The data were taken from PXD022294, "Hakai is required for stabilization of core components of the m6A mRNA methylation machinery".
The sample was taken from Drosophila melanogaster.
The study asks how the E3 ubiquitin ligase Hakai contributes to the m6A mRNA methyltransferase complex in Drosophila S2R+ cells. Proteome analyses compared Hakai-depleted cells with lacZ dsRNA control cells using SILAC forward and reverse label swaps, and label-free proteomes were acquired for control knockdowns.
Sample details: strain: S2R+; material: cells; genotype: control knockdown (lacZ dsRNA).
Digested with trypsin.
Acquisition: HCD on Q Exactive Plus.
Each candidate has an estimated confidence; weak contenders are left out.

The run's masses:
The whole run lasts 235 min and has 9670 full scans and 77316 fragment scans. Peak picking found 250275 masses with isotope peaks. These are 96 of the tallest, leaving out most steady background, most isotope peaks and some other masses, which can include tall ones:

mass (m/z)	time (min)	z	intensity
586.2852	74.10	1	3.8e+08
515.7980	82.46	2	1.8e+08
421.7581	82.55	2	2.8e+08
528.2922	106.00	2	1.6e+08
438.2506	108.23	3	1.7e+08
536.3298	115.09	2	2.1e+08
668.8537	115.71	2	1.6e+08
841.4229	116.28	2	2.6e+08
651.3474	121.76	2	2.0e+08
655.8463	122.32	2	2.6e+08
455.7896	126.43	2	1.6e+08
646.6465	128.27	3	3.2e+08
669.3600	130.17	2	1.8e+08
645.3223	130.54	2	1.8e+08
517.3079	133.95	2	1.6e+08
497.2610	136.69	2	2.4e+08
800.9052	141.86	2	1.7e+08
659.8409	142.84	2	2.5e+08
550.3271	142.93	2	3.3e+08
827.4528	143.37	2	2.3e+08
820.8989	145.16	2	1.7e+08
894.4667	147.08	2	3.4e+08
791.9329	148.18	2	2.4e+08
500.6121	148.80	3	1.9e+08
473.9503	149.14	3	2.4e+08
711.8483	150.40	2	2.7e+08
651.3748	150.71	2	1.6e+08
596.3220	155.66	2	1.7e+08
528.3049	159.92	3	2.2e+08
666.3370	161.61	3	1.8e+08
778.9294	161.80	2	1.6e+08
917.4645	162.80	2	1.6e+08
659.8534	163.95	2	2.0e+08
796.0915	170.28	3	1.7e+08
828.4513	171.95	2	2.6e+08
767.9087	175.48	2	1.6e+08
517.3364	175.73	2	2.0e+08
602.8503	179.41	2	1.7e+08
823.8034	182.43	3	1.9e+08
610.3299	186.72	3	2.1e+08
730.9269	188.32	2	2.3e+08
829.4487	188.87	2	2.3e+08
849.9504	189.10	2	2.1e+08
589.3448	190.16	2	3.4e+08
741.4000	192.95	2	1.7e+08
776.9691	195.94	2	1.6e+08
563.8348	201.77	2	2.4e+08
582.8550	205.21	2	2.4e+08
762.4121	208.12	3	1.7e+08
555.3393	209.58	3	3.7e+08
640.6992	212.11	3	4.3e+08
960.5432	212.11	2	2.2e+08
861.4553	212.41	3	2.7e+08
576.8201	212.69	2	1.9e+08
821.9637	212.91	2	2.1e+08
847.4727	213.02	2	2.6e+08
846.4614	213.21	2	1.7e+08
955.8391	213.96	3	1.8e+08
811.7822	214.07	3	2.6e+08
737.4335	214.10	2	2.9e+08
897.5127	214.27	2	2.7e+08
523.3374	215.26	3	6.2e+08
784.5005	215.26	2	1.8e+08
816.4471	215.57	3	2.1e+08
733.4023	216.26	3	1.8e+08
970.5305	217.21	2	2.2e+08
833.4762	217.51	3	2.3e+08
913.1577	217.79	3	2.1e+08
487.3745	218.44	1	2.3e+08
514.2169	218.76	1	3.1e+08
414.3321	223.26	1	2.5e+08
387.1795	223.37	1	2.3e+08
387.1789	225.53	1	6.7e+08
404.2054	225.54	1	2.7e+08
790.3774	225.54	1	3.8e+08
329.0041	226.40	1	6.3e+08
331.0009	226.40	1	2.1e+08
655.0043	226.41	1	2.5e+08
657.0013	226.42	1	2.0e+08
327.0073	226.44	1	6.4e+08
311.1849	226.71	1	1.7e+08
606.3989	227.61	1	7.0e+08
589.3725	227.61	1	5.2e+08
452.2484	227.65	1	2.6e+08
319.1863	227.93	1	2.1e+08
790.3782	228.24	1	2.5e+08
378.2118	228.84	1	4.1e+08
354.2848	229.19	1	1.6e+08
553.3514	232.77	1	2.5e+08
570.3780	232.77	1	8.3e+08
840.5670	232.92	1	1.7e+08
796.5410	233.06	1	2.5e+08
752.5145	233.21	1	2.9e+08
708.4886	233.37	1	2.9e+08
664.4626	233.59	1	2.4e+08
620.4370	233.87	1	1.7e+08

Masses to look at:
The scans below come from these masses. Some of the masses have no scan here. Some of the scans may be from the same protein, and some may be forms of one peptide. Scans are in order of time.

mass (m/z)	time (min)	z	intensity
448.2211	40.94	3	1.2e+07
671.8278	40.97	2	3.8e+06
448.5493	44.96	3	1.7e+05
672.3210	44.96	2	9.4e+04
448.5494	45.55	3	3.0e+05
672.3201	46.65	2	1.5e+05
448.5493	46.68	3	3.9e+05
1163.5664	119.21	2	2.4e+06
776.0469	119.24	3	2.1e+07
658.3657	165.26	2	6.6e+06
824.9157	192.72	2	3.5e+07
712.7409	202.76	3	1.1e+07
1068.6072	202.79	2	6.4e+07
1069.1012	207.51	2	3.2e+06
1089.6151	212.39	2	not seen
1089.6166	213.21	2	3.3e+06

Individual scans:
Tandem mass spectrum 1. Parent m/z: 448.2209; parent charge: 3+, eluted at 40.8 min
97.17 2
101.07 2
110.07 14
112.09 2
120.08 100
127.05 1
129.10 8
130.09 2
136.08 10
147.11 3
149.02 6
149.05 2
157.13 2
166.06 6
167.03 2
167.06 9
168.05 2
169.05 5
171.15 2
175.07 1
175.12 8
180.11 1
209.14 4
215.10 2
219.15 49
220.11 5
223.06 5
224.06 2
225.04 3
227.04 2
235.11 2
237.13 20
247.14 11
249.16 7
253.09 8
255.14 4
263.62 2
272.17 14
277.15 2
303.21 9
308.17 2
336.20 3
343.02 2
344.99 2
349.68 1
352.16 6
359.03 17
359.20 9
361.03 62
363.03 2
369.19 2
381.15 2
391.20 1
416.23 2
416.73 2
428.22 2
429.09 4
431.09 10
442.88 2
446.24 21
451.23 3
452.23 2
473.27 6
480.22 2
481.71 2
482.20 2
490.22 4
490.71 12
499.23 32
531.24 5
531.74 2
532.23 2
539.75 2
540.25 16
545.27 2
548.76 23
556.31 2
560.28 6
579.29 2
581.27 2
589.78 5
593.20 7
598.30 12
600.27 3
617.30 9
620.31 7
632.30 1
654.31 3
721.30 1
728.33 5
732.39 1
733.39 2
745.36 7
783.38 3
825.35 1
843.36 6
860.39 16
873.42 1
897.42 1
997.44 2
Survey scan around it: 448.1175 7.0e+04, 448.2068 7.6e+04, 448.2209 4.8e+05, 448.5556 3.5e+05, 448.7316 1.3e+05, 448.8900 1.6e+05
Labelled peaks: 101.07: imm(Q); 110.07: imm(H); 112.09: imm(R-NH3); 120.08: imm(F); 175.07: SS internal; 175.12: y1; 180.11: y3^2; 209.14: VH-CO internal; 219.15: a2; 237.13: VH internal; 247.14: b2; 253.09: HD internal; 255.14: y2-NH3; 272.17: y2; 336.20: VVH internal; 352.16: VHD internal; 359.20: y3; 381.15: HDQ internal; 428.22: y4-H2O; 446.24: y4; 451.23: VVHD internal; 480.22: VHDQ internal; 490.22: y9-H2O^2; 490.71: y9-NH3^2; 499.23: y9^2; 539.75: y10-H2O^2; 540.25: y10-NH3^2; 548.76: y10^2; 560.28: y5; 589.78: y11-NH3^2; 598.30: b5; 600.27: y6-NH3; 617.30: y6; 728.33: y7-NH3; 745.36: y7; 783.38: b7; 843.36: y8-NH3; 860.39: y8; 897.42: b8; 997.44: y9
Sequence: FVVHDQGNSSPR (confident, 99%)

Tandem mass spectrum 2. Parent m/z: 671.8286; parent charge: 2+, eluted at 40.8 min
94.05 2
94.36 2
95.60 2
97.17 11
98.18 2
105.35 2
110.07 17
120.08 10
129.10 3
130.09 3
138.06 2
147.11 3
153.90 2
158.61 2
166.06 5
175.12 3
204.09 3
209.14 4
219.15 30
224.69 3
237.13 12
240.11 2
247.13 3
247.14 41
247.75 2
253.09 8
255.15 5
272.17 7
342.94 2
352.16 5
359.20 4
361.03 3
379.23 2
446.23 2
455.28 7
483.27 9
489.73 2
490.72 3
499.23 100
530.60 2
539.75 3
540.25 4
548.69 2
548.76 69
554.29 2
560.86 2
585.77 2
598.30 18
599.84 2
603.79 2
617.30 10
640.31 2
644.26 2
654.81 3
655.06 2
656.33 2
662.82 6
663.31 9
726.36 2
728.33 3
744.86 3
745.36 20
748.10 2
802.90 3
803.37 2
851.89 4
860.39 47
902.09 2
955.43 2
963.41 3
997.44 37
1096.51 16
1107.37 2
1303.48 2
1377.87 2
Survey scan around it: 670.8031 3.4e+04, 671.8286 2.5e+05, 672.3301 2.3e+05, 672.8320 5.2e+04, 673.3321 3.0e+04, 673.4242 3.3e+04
Same neutral mass as scan 1, at another charge and at about the same time. Recurring here: scan 1's y3, y4, y6, y7, y8, y9, y9^2 and y10^2.
Labelled peaks: 110.07: imm(H); 120.08: imm(F); 175.12: y1; 209.14: VH-CO internal; 219.15: a2; 237.13: VH internal; 247.14: b2; 253.09: HD internal; 255.15: y2-NH3; 272.17: y2; 352.16: VHD internal; 359.20: y3; 446.23: y4; 455.28: a4; 483.27: b4; 490.72: y9-NH3^2; 499.23: y9^2; 539.75: y10-H2O^2; 540.25: y10-NH3^2; 548.76: y10^2; 598.30: b5; 617.30: y6; 662.82: parent-H2O^2; 663.31: parent-NH3^2; 726.36: b6; 728.33: y7-NH3; 745.36: y7; 860.39: y8; 997.44: y9; 1096.51: y10
Sequence: FVVHDQGNSSPR (confident, 99%)

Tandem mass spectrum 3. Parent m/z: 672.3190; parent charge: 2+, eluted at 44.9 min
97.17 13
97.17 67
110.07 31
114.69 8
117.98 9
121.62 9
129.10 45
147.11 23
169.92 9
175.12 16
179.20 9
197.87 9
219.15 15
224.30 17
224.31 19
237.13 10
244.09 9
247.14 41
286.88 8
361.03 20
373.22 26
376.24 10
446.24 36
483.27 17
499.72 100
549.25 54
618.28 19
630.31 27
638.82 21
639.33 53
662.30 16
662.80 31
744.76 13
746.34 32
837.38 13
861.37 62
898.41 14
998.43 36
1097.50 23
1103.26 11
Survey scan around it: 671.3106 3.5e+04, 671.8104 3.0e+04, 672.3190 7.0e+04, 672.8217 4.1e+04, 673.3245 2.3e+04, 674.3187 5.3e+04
Relative to scan 2, this peptide measures about 0.98 Da heavier. The peaks in common include scan 2's b2, b4, y1 and y4. Shifted by that mass, divided by the ion's charge: scan 2's y6 to 618.28, y7 to 746.34, y8 to 861.37, y9 to 998.43, y9^2 to 499.72.
Labelled peaks: 110.07: imm(H); 175.12: y1; 219.15: a2; 237.13: VH internal; 244.09: DQ internal; 247.14: b2; 446.24: y4; 483.27: b4; 499.72: y9^2; 549.25: y10^2; 618.28: y6; 746.34: y7; 861.37: y8; 898.41: b8; 998.43: y9; 1097.50: y10
Sequence: FVVHDQGN[Deamidated]SSPR (confident, 99%)

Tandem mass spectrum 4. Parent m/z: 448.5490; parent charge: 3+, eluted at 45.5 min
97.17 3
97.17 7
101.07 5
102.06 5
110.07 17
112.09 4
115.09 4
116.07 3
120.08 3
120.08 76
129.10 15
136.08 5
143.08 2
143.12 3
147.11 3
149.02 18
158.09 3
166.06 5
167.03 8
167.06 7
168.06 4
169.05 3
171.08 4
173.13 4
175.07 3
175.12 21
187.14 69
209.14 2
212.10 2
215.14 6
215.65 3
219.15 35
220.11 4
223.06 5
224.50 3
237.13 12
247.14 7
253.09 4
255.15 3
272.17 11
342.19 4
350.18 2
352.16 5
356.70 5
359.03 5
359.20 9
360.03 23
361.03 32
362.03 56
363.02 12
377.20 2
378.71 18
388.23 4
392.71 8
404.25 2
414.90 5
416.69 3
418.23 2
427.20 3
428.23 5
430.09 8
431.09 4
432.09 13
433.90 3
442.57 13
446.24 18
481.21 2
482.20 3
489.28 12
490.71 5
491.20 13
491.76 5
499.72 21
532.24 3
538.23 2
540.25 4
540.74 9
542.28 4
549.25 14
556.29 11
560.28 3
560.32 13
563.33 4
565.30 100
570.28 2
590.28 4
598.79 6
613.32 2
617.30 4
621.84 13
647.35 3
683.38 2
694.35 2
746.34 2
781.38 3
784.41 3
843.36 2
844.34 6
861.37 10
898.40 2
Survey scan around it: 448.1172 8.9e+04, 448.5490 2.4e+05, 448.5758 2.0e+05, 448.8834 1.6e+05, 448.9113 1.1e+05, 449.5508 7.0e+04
Same neutral mass as scan 3, at another charge. A modification may sit on another residue here, which would move the fragments between the two sites. Shared peaks include that scan's b2, b8, y1, y4, y7, y8, y9^2 and y10^2.
Labelled peaks: 110.07: imm(H); 112.09: imm(R-NH3); 120.08: imm(F); 158.09: y1-NH3; 175.12: y1; 219.15: a2; 247.14: b2; 255.15: y2-NH3; 272.17: y2; 352.16: VHD internal; 359.20: y3; 428.23: y4-H2O; 446.24: y4; 481.21: VHDQ[Deamidated] internal; 490.71: y9-H2O^2; 491.20: y9-NH3^2; 499.72: y9^2; 540.25: y10-H2O^2; 540.74: y10-NH3^2; 549.25: y10^2; 560.28: y5; 590.28: y11-NH3^2; 598.79: y11^2; 617.30: y6; 746.34: y7; 843.36: y8-H2O; 844.34: y8-NH3; 861.37: y8; 898.40: b8
Sequence: FVVHDQ[Deamidated]GNSSPR (confident, 98%)

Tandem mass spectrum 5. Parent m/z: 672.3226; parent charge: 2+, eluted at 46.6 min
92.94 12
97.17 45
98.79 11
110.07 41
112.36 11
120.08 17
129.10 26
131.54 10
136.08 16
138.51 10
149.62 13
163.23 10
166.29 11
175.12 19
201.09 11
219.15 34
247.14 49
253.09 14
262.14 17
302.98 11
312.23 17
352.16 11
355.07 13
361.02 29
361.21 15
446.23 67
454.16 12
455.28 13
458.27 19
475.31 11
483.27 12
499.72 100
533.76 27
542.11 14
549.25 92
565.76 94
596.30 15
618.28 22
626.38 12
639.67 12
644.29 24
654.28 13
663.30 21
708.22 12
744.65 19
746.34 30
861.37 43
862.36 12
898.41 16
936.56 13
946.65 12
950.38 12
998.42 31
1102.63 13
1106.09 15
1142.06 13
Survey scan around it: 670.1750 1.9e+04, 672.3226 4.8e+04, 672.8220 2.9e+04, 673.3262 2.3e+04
Same neutral mass as scan 4, at another charge. A modification may sit on another residue here, which would move the fragments between the two sites. Recurring here: that scan's b2, b8, y1, y4, y7, y8, y9^2 and y10^2.
Labelled peaks: 110.07: imm(H); 120.08: imm(F); 175.12: y1; 219.15: a2; 247.14: b2; 253.09: HD internal; 352.16: VHD internal; 446.23: y4; 455.28: a4; 483.27: b4; 499.72: y9^2; 549.25: y10^2; 618.28: y6; 746.34: y7; 861.37: y8; 898.41: b8; 998.42: y9
Sequence: FVVHDQGN[Deamidated]SSPR (confident, 99%)

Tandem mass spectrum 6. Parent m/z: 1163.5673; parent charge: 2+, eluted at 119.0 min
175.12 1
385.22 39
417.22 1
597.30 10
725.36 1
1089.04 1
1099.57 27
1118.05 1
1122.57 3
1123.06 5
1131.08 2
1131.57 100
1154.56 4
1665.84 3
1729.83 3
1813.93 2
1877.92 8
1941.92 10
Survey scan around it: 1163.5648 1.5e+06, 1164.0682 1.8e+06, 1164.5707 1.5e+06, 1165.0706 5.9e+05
Labelled peaks: 175.12: y1; 385.22: b3; 417.22: y3; 597.30: b5; 725.36: b6; 1131.57: parent-CH4SO^2; 1154.56: parent-H2O^2; 1665.84: y14-CH4SO; 1729.83: y14; 1877.92: y16-CH4SO; 1941.92: y16
Sequence: RLDPDQM[Oxidation]PNPIQVM[Oxidation]IENQR (fairly confident, 90%)

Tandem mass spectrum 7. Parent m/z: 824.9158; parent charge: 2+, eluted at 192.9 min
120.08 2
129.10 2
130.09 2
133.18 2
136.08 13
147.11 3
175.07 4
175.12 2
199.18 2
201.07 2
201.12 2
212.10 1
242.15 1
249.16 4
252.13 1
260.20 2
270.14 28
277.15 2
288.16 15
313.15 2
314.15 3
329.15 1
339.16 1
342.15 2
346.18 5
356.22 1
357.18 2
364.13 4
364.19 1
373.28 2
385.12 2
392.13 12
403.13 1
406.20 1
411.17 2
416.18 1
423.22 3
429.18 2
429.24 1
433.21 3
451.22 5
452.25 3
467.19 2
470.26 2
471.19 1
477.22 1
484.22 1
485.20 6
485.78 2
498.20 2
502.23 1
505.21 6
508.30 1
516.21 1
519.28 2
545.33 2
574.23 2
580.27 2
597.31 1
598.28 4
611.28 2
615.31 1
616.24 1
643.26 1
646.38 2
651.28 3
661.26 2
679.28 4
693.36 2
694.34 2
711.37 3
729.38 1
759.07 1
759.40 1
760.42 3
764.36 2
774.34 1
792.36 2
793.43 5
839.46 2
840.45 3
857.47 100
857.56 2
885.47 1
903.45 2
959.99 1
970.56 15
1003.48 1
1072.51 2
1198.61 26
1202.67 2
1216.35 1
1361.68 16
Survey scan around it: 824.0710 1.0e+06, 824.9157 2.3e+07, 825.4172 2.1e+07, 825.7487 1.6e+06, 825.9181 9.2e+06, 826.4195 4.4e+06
Labelled peaks: 129.10: y1-H2O; 130.09: y1-NH3; 136.08: imm(Y); 147.11: y1; 175.07: b2; 201.12: SL internal; 212.10: PN internal; 249.16: LY-CO internal; 260.20: y2; 270.14: b3-H2O; 277.15: LY internal; 288.16: b3; 313.15: PNT internal; 314.15: C[Nethylmaleimide]I-CO internal; 342.15: C[Nethylmaleimide]I internal; 346.18: SLY-H2O internal; 364.13: YC[Nethylmaleimide]-CO internal; 364.19: SLY internal; 373.28: y3; 392.13: YC[Nethylmaleimide] internal; 423.22: a4; 429.24: y8^2; 433.21: b4-H2O; 451.22: b4; 485.20: PNTGD internal; 485.78: y9^2; 505.21: LYC[Nethylmaleimide] internal; 545.33: y5; 598.28: PNTGDL internal; 646.38: y6; 651.28: a5; 661.26: b5-H2O; 679.28: b5; 729.38: y12-NH3^2; 760.42: y7; 764.36: a6; 774.34: b6-H2O; 792.36: b6; 839.46: y8-H2O; 840.45: y8-NH3; 857.47: y8; 970.56: y9; 1198.61: y10; 1361.68: y11
Sequence: SSLYC[Nethylmaleimide]IPNTGDLLK (confident, 99%)

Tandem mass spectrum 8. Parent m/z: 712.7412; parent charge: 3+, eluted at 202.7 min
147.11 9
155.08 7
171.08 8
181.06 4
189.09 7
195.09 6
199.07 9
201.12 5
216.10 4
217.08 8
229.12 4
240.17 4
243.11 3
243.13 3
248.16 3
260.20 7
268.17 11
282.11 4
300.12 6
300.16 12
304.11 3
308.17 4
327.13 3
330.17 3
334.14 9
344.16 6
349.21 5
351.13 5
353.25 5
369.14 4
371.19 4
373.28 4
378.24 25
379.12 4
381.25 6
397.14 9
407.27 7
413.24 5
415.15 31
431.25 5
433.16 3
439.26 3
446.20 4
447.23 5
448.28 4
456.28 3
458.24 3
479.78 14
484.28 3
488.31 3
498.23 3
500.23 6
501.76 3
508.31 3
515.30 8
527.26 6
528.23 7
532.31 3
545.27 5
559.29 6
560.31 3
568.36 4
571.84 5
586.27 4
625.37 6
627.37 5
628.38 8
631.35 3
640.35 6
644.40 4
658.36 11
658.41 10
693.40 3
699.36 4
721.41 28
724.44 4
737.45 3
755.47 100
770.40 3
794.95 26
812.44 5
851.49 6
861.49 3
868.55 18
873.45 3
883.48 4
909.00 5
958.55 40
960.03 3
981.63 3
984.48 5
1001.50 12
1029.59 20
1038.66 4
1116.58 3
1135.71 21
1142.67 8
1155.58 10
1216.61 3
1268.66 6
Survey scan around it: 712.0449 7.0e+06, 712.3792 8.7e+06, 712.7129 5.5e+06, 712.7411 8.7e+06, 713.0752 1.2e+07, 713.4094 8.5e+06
Labelled peaks: 147.11: y1; 201.12: b2; 248.16: y2; 268.17: PGL internal; 344.16: TNQ internal; 349.21: y3; 378.24: y7^2; 381.25: PGLL internal; 407.27: PPLV internal; 431.25: y4-NH3; 448.28: y4; 508.31: PPLVT internal; 559.29: b6; 568.36: y11^2; 640.35: b7-H2O; 658.36: b7; 658.41: y6; 737.45: y7-H2O; 755.47: y7; 868.55: y8; 873.45: b9; 960.03: y19-NH3^2; 981.63: y9; 984.48: b10-NH3; 1001.50: b10; 1038.66: y10; 1135.71: y11; 1155.58: b12; 1268.66: b13
Sequence: LSGGPFVTNQPGLLPPLVTTK (confident, 99%)
Further peaks fit a co-eluting peptide: ESTDLFGELLAPHVHDIIK, charge 3, m/z 712.05; its peaks: 217.08: b2; 260.20: y2; 373.28: y3; 433.16: b4; 488.31: y4; 625.37: y5; 724.44: y6; 861.49: y7; 958.55: y8; 1029.59: y9; 1142.67: y10

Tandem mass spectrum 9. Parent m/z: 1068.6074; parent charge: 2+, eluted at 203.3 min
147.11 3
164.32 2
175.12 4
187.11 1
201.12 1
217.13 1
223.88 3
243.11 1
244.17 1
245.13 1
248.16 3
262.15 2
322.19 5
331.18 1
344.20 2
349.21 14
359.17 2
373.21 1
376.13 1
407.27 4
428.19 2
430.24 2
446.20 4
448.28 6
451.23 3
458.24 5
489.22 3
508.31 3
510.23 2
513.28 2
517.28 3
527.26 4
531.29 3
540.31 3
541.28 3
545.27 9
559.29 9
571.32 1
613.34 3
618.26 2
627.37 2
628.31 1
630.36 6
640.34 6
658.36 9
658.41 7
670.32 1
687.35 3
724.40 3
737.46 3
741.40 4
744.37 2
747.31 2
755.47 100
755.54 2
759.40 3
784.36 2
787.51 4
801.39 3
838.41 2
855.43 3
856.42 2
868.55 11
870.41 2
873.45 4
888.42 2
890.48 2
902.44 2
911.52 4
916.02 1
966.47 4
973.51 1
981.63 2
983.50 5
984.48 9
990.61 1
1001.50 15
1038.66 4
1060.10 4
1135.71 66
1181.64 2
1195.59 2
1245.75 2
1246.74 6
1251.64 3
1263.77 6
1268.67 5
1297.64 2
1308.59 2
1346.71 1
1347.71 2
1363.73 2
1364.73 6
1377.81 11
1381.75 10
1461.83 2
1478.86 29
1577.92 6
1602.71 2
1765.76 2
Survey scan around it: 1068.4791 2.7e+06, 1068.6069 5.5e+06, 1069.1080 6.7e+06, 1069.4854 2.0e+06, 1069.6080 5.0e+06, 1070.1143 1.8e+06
Same neutral mass as scan 8, in a different charge state. Shared peaks include scan 8's y3, y4, y6, y7, y8, y9, y10 and y11.
Labelled peaks: 147.11: y1; 201.12: b2; 217.13: PF-CO internal; 243.11: NQ internal; 245.13: PF internal; 248.16: y2; 344.20: PFV internal; 349.21: y3; 359.17: GGPF internal; 407.27: PPLV internal; 448.28: y4; 508.31: PPLVT internal; 531.29: a6; 541.28: b6-H2O; 559.29: b6; 630.36: a7; 640.34: b7-H2O; 658.36: b7; 658.41: y6; 687.35: PFVTNQ internal; 737.46: y7-H2O; 741.40: b8-H2O; 755.47: y7; 759.40: b8; 855.43: b9-H2O; 856.42: b9-NH3; 868.55: y8; 873.45: b9; 911.52: y17^2; 973.51: a10; 981.63: y9; 983.50: b10-H2O; 984.48: b10-NH3; 1001.50: b10; 1038.66: y10; 1060.10: parent-NH3^2; 1135.71: y11; 1245.75: y12-H2O; 1246.74: y12-NH3; 1251.64: b13-NH3; 1263.77: y12; 1268.67: b13; 1363.73: b14-H2O; 1364.73: b14-NH3; 1377.81: y13; 1381.75: b14; 1461.83: y14-NH3; 1478.86: y14; 1577.92: y15
Sequence: LSGGPFVTNQPGLLPPLVTTK (confident, 99%)

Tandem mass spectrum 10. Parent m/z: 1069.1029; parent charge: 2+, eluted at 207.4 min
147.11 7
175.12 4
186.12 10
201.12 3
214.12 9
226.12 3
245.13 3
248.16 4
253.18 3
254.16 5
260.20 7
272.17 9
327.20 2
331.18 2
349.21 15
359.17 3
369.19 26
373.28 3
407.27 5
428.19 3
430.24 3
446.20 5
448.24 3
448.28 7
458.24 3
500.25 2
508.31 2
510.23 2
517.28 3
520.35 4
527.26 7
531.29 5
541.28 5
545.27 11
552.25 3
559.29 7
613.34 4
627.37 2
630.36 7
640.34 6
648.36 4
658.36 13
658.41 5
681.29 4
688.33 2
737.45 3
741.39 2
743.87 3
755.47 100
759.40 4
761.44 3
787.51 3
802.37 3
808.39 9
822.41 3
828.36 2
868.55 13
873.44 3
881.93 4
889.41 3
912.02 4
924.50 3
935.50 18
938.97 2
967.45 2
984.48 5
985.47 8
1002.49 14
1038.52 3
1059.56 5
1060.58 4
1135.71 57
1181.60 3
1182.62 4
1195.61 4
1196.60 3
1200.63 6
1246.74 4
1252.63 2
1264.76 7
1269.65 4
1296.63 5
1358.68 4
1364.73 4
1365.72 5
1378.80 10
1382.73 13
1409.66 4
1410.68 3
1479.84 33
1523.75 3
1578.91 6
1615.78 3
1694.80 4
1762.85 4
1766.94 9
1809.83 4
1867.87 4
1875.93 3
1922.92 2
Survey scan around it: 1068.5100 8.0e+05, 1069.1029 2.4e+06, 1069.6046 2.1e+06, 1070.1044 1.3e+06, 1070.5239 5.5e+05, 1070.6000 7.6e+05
Relative to scan 8, this peptide measures about 0.99 Da heavier. Recurring here: scan 8's y1, y2, y3, y4, y6, y7, y8 and y11. Shifted by that mass: scan 8's b10 to 1002.49, b13 to 1269.65.
Labelled peaks: 147.11: y1; 201.12: b2; 245.13: PF internal; 248.16: y2; 349.21: y3; 359.17: GGPF internal; 407.27: PPLV internal; 448.28: y4; 508.31: PPLVT internal; 531.29: a6; 541.28: b6-H2O; 559.29: b6; 630.36: a7; 640.34: b7-H2O; 658.36: b7; 658.41: y6; 688.33: PFVTNQ[Deamidated] internal; 737.45: y7-H2O; 741.39: b8-H2O; 755.47: y7; 759.40: b8; 868.55: y8; 873.44: b9; 912.02: y17^2; 984.48: b10-H2O; 985.47: b10-NH3; 1002.49: b10; 1060.58: parent-NH3^2; 1135.71: y11; 1246.74: y12-H2O; 1252.63: b13-NH3; 1264.76: y12; 1269.65: b13; 1364.73: b14-H2O; 1365.72: b14-H2O iso1; 1378.80: y13; 1382.73: b14; 1479.84: y14; 1578.91: y15
Sequence: LSGGPFVTNQ[Deamidated]PGLLPPLVTTK (confident, 99%)

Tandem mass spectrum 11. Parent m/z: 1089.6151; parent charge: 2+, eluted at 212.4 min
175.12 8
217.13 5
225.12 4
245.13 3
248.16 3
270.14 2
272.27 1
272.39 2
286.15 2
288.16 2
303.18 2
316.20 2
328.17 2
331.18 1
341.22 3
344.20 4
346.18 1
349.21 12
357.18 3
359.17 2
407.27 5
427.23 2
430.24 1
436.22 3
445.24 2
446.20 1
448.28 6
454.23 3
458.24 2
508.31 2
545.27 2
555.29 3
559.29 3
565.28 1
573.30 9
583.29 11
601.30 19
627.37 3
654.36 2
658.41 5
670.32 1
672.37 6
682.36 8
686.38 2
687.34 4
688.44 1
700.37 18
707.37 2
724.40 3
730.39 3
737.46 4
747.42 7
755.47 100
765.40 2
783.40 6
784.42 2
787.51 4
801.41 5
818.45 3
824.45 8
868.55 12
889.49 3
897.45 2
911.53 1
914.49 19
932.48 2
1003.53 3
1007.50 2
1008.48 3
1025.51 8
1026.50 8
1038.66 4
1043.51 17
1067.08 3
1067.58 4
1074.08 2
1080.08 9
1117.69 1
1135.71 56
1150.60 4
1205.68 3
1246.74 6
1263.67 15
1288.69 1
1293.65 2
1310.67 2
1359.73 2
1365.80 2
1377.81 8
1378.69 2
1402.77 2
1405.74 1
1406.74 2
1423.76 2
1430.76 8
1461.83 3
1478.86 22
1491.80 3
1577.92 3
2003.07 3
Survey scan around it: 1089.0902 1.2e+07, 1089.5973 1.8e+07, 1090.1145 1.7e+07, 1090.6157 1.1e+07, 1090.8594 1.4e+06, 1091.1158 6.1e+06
Against scan 8, this peptide measures about 42.01 Da heavier. Shared peaks include that scan's y2, y3, y4, y6, y7, y8, y10 and y11. Shifted by that mass: scan 8's b6 to 601.30, b7 to 700.37, b10 to 1043.51, b13 to 1310.67.
Labelled peaks: 217.13: PF-CO internal; 225.12: b2-H2O; 245.13: PF internal; 248.16: y2; 344.20: PFV internal; 349.21: y3; 357.18: b4; 359.17: GGPF internal; 407.27: PPLV internal; 436.22: b5-H2O; 445.24: PFVT internal; 448.28: y4; 454.23: b5; 508.31: PPLVT internal; 559.29: PFVTN internal; 573.30: a6; 583.29: b6-H2O; 601.30: b6; 658.41: y6; 672.37: a7; 682.36: b7-H2O; 687.34: PFVTNQ internal; 700.37: b7; 737.46: y7-H2O; 755.47: y7; 783.40: b8-H2O; 801.41: b8; 868.55: y8; 897.45: b9-H2O; 911.53: y17^2; 1025.51: b10-H2O; 1026.50: b10-NH3; 1038.66: y10; 1043.51: b10; 1117.69: y11-H2O; 1135.71: y11; 1246.74: y12-NH3; 1293.65: b13-NH3; 1310.67: b13; 1377.81: y13; 1405.74: b14-H2O; 1406.74: b14-NH3; 1423.76: b14; 1461.83: y14-NH3; 1478.86: y14; 1577.92: y15
Sequence: [Acetyl]-LSGGPFVTNQPGLLPPLVTTK (leaning, 65%); alternatively something unlisted (doubtful, 35%)

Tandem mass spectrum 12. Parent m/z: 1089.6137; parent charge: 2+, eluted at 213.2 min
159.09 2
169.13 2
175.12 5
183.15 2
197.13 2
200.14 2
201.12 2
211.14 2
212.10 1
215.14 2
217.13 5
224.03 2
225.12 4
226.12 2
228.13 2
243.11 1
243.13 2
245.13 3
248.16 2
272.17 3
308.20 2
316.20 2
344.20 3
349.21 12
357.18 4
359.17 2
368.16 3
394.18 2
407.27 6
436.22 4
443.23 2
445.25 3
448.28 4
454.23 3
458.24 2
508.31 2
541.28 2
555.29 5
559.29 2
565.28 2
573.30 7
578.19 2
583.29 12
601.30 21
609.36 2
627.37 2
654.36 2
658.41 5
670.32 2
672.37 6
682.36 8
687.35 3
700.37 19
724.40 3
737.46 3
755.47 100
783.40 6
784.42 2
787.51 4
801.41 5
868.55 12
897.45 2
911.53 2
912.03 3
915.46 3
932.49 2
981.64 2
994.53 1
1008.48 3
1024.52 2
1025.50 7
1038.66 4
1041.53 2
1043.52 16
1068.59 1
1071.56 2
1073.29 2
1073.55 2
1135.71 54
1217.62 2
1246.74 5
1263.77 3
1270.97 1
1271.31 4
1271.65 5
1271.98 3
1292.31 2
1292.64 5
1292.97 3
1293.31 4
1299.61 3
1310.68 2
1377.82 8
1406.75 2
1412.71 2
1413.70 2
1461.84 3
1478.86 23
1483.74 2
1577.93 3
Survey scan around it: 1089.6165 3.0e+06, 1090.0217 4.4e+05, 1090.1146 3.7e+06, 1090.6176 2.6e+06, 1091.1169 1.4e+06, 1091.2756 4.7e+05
Compared with scan 8, the neutral mass is about 42.01 Da heavier. Shared peaks include scan 8's y3, y4, y6, y7, y8, y9, y10 and y11. Moved by the same mass: scan 8's b2 to 243.13, b6 to 601.30, b7 to 700.37, b9 to 915.46, b10 to 1043.52.
Labelled peaks: 183.15: LP-CO internal; 201.12: VT internal; 211.14: LP internal; 212.10: GGP internal; 215.14: a2; 217.13: PF-CO internal; 225.12: b2-H2O; 226.12: QP internal; 243.11: NQ internal; 243.13: b2; 245.13: PF internal; 248.16: y2; 308.20: LPP internal; 344.20: PFV internal; 349.21: y3; 357.18: b4; 359.17: GGPF internal; 407.27: PPLV internal; 436.22: b5-H2O; 443.23: VTNQ internal; 445.25: PFVT internal; 448.28: y4; 454.23: b5; 508.31: PPLVT internal; 559.29: PFVTN internal; 573.30: a6; 583.29: b6-H2O; 601.30: b6; 609.36: PPLVTT internal; 658.41: y6; 672.37: a7; 682.36: b7-H2O; 687.35: PFVTNQ internal; 700.37: b7; 737.46: y7-H2O; 755.47: y7; 783.40: b8-H2O; 801.41: b8; 868.55: y8; 897.45: b9-H2O; 911.53: y17^2; 912.03: y17^2 iso1; 915.46: b9; 981.64: y9; 1025.50: b10-H2O; 1038.66: y10; 1043.52: b10; 1135.71: y11; 1246.74: y12-NH3; 1263.77: y12; 1310.68: b13; 1377.82: y13; 1461.84: y14-NH3; 1478.86: y14; 1577.93: y15
Sequence: [Acetyl]-LSGGPFVTNQPGLLPPLVTTK (leaning, 80%); alternatively something unlisted (doubtful, 20%)

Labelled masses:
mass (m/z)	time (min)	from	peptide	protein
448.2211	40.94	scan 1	FVVHDQGNSSPR	Sec24CD
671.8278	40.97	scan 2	FVVHDQGNSSPR	Sec24CD
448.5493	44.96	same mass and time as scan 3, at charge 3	FVVHDQGN[Deamidated]SSPR	Sec24CD
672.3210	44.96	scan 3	FVVHDQGN[Deamidated]SSPR	Sec24CD
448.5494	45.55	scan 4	FVVHDQ[Deamidated]GNSSPR	Sec24CD
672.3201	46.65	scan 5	FVVHDQGN[Deamidated]SSPR	Sec24CD
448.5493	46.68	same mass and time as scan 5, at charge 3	FVVHDQGN[Deamidated]SSPR	Sec24CD
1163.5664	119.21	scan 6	RLDPDQM[Oxidation]PNPIQVM[Oxidation]IENQR	Sec24CD
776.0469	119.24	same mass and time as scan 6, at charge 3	RLDPDQM[Oxidation]PNPIQVM[Oxidation]IENQR	Sec24CD
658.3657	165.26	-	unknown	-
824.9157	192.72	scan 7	SSLYC[Nethylmaleimide]IPNTGDLLK	Sec24CD
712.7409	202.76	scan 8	LSGGPFVTNQPGLLPPLVTTK	Sec24CD
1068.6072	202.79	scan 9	LSGGPFVTNQPGLLPPLVTTK	Sec24CD
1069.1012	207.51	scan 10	LSGGPFVTNQ[Deamidated]PGLLPPLVTTK	Sec24CD
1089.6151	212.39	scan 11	[Acetyl]-LSGGPFVTNQPGLLPPLVTTK (uncertain)	Sec24CD, if the peptide is right
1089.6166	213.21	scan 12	[Acetyl]-LSGGPFVTNQPGLLPPLVTTK (uncertain)	Sec24CD, if the peptide is right

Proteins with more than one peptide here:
- Scans 1, 2, 3, 4, 5, 6, 7, 8, 9 and 10: 4 peptides of Secretory 24CD, isoform C (Sec24CD, M9PC99). These scans cover residues 421-472 and 476-489 of its 1231 residues. Scans 11 and 12 may belong here too.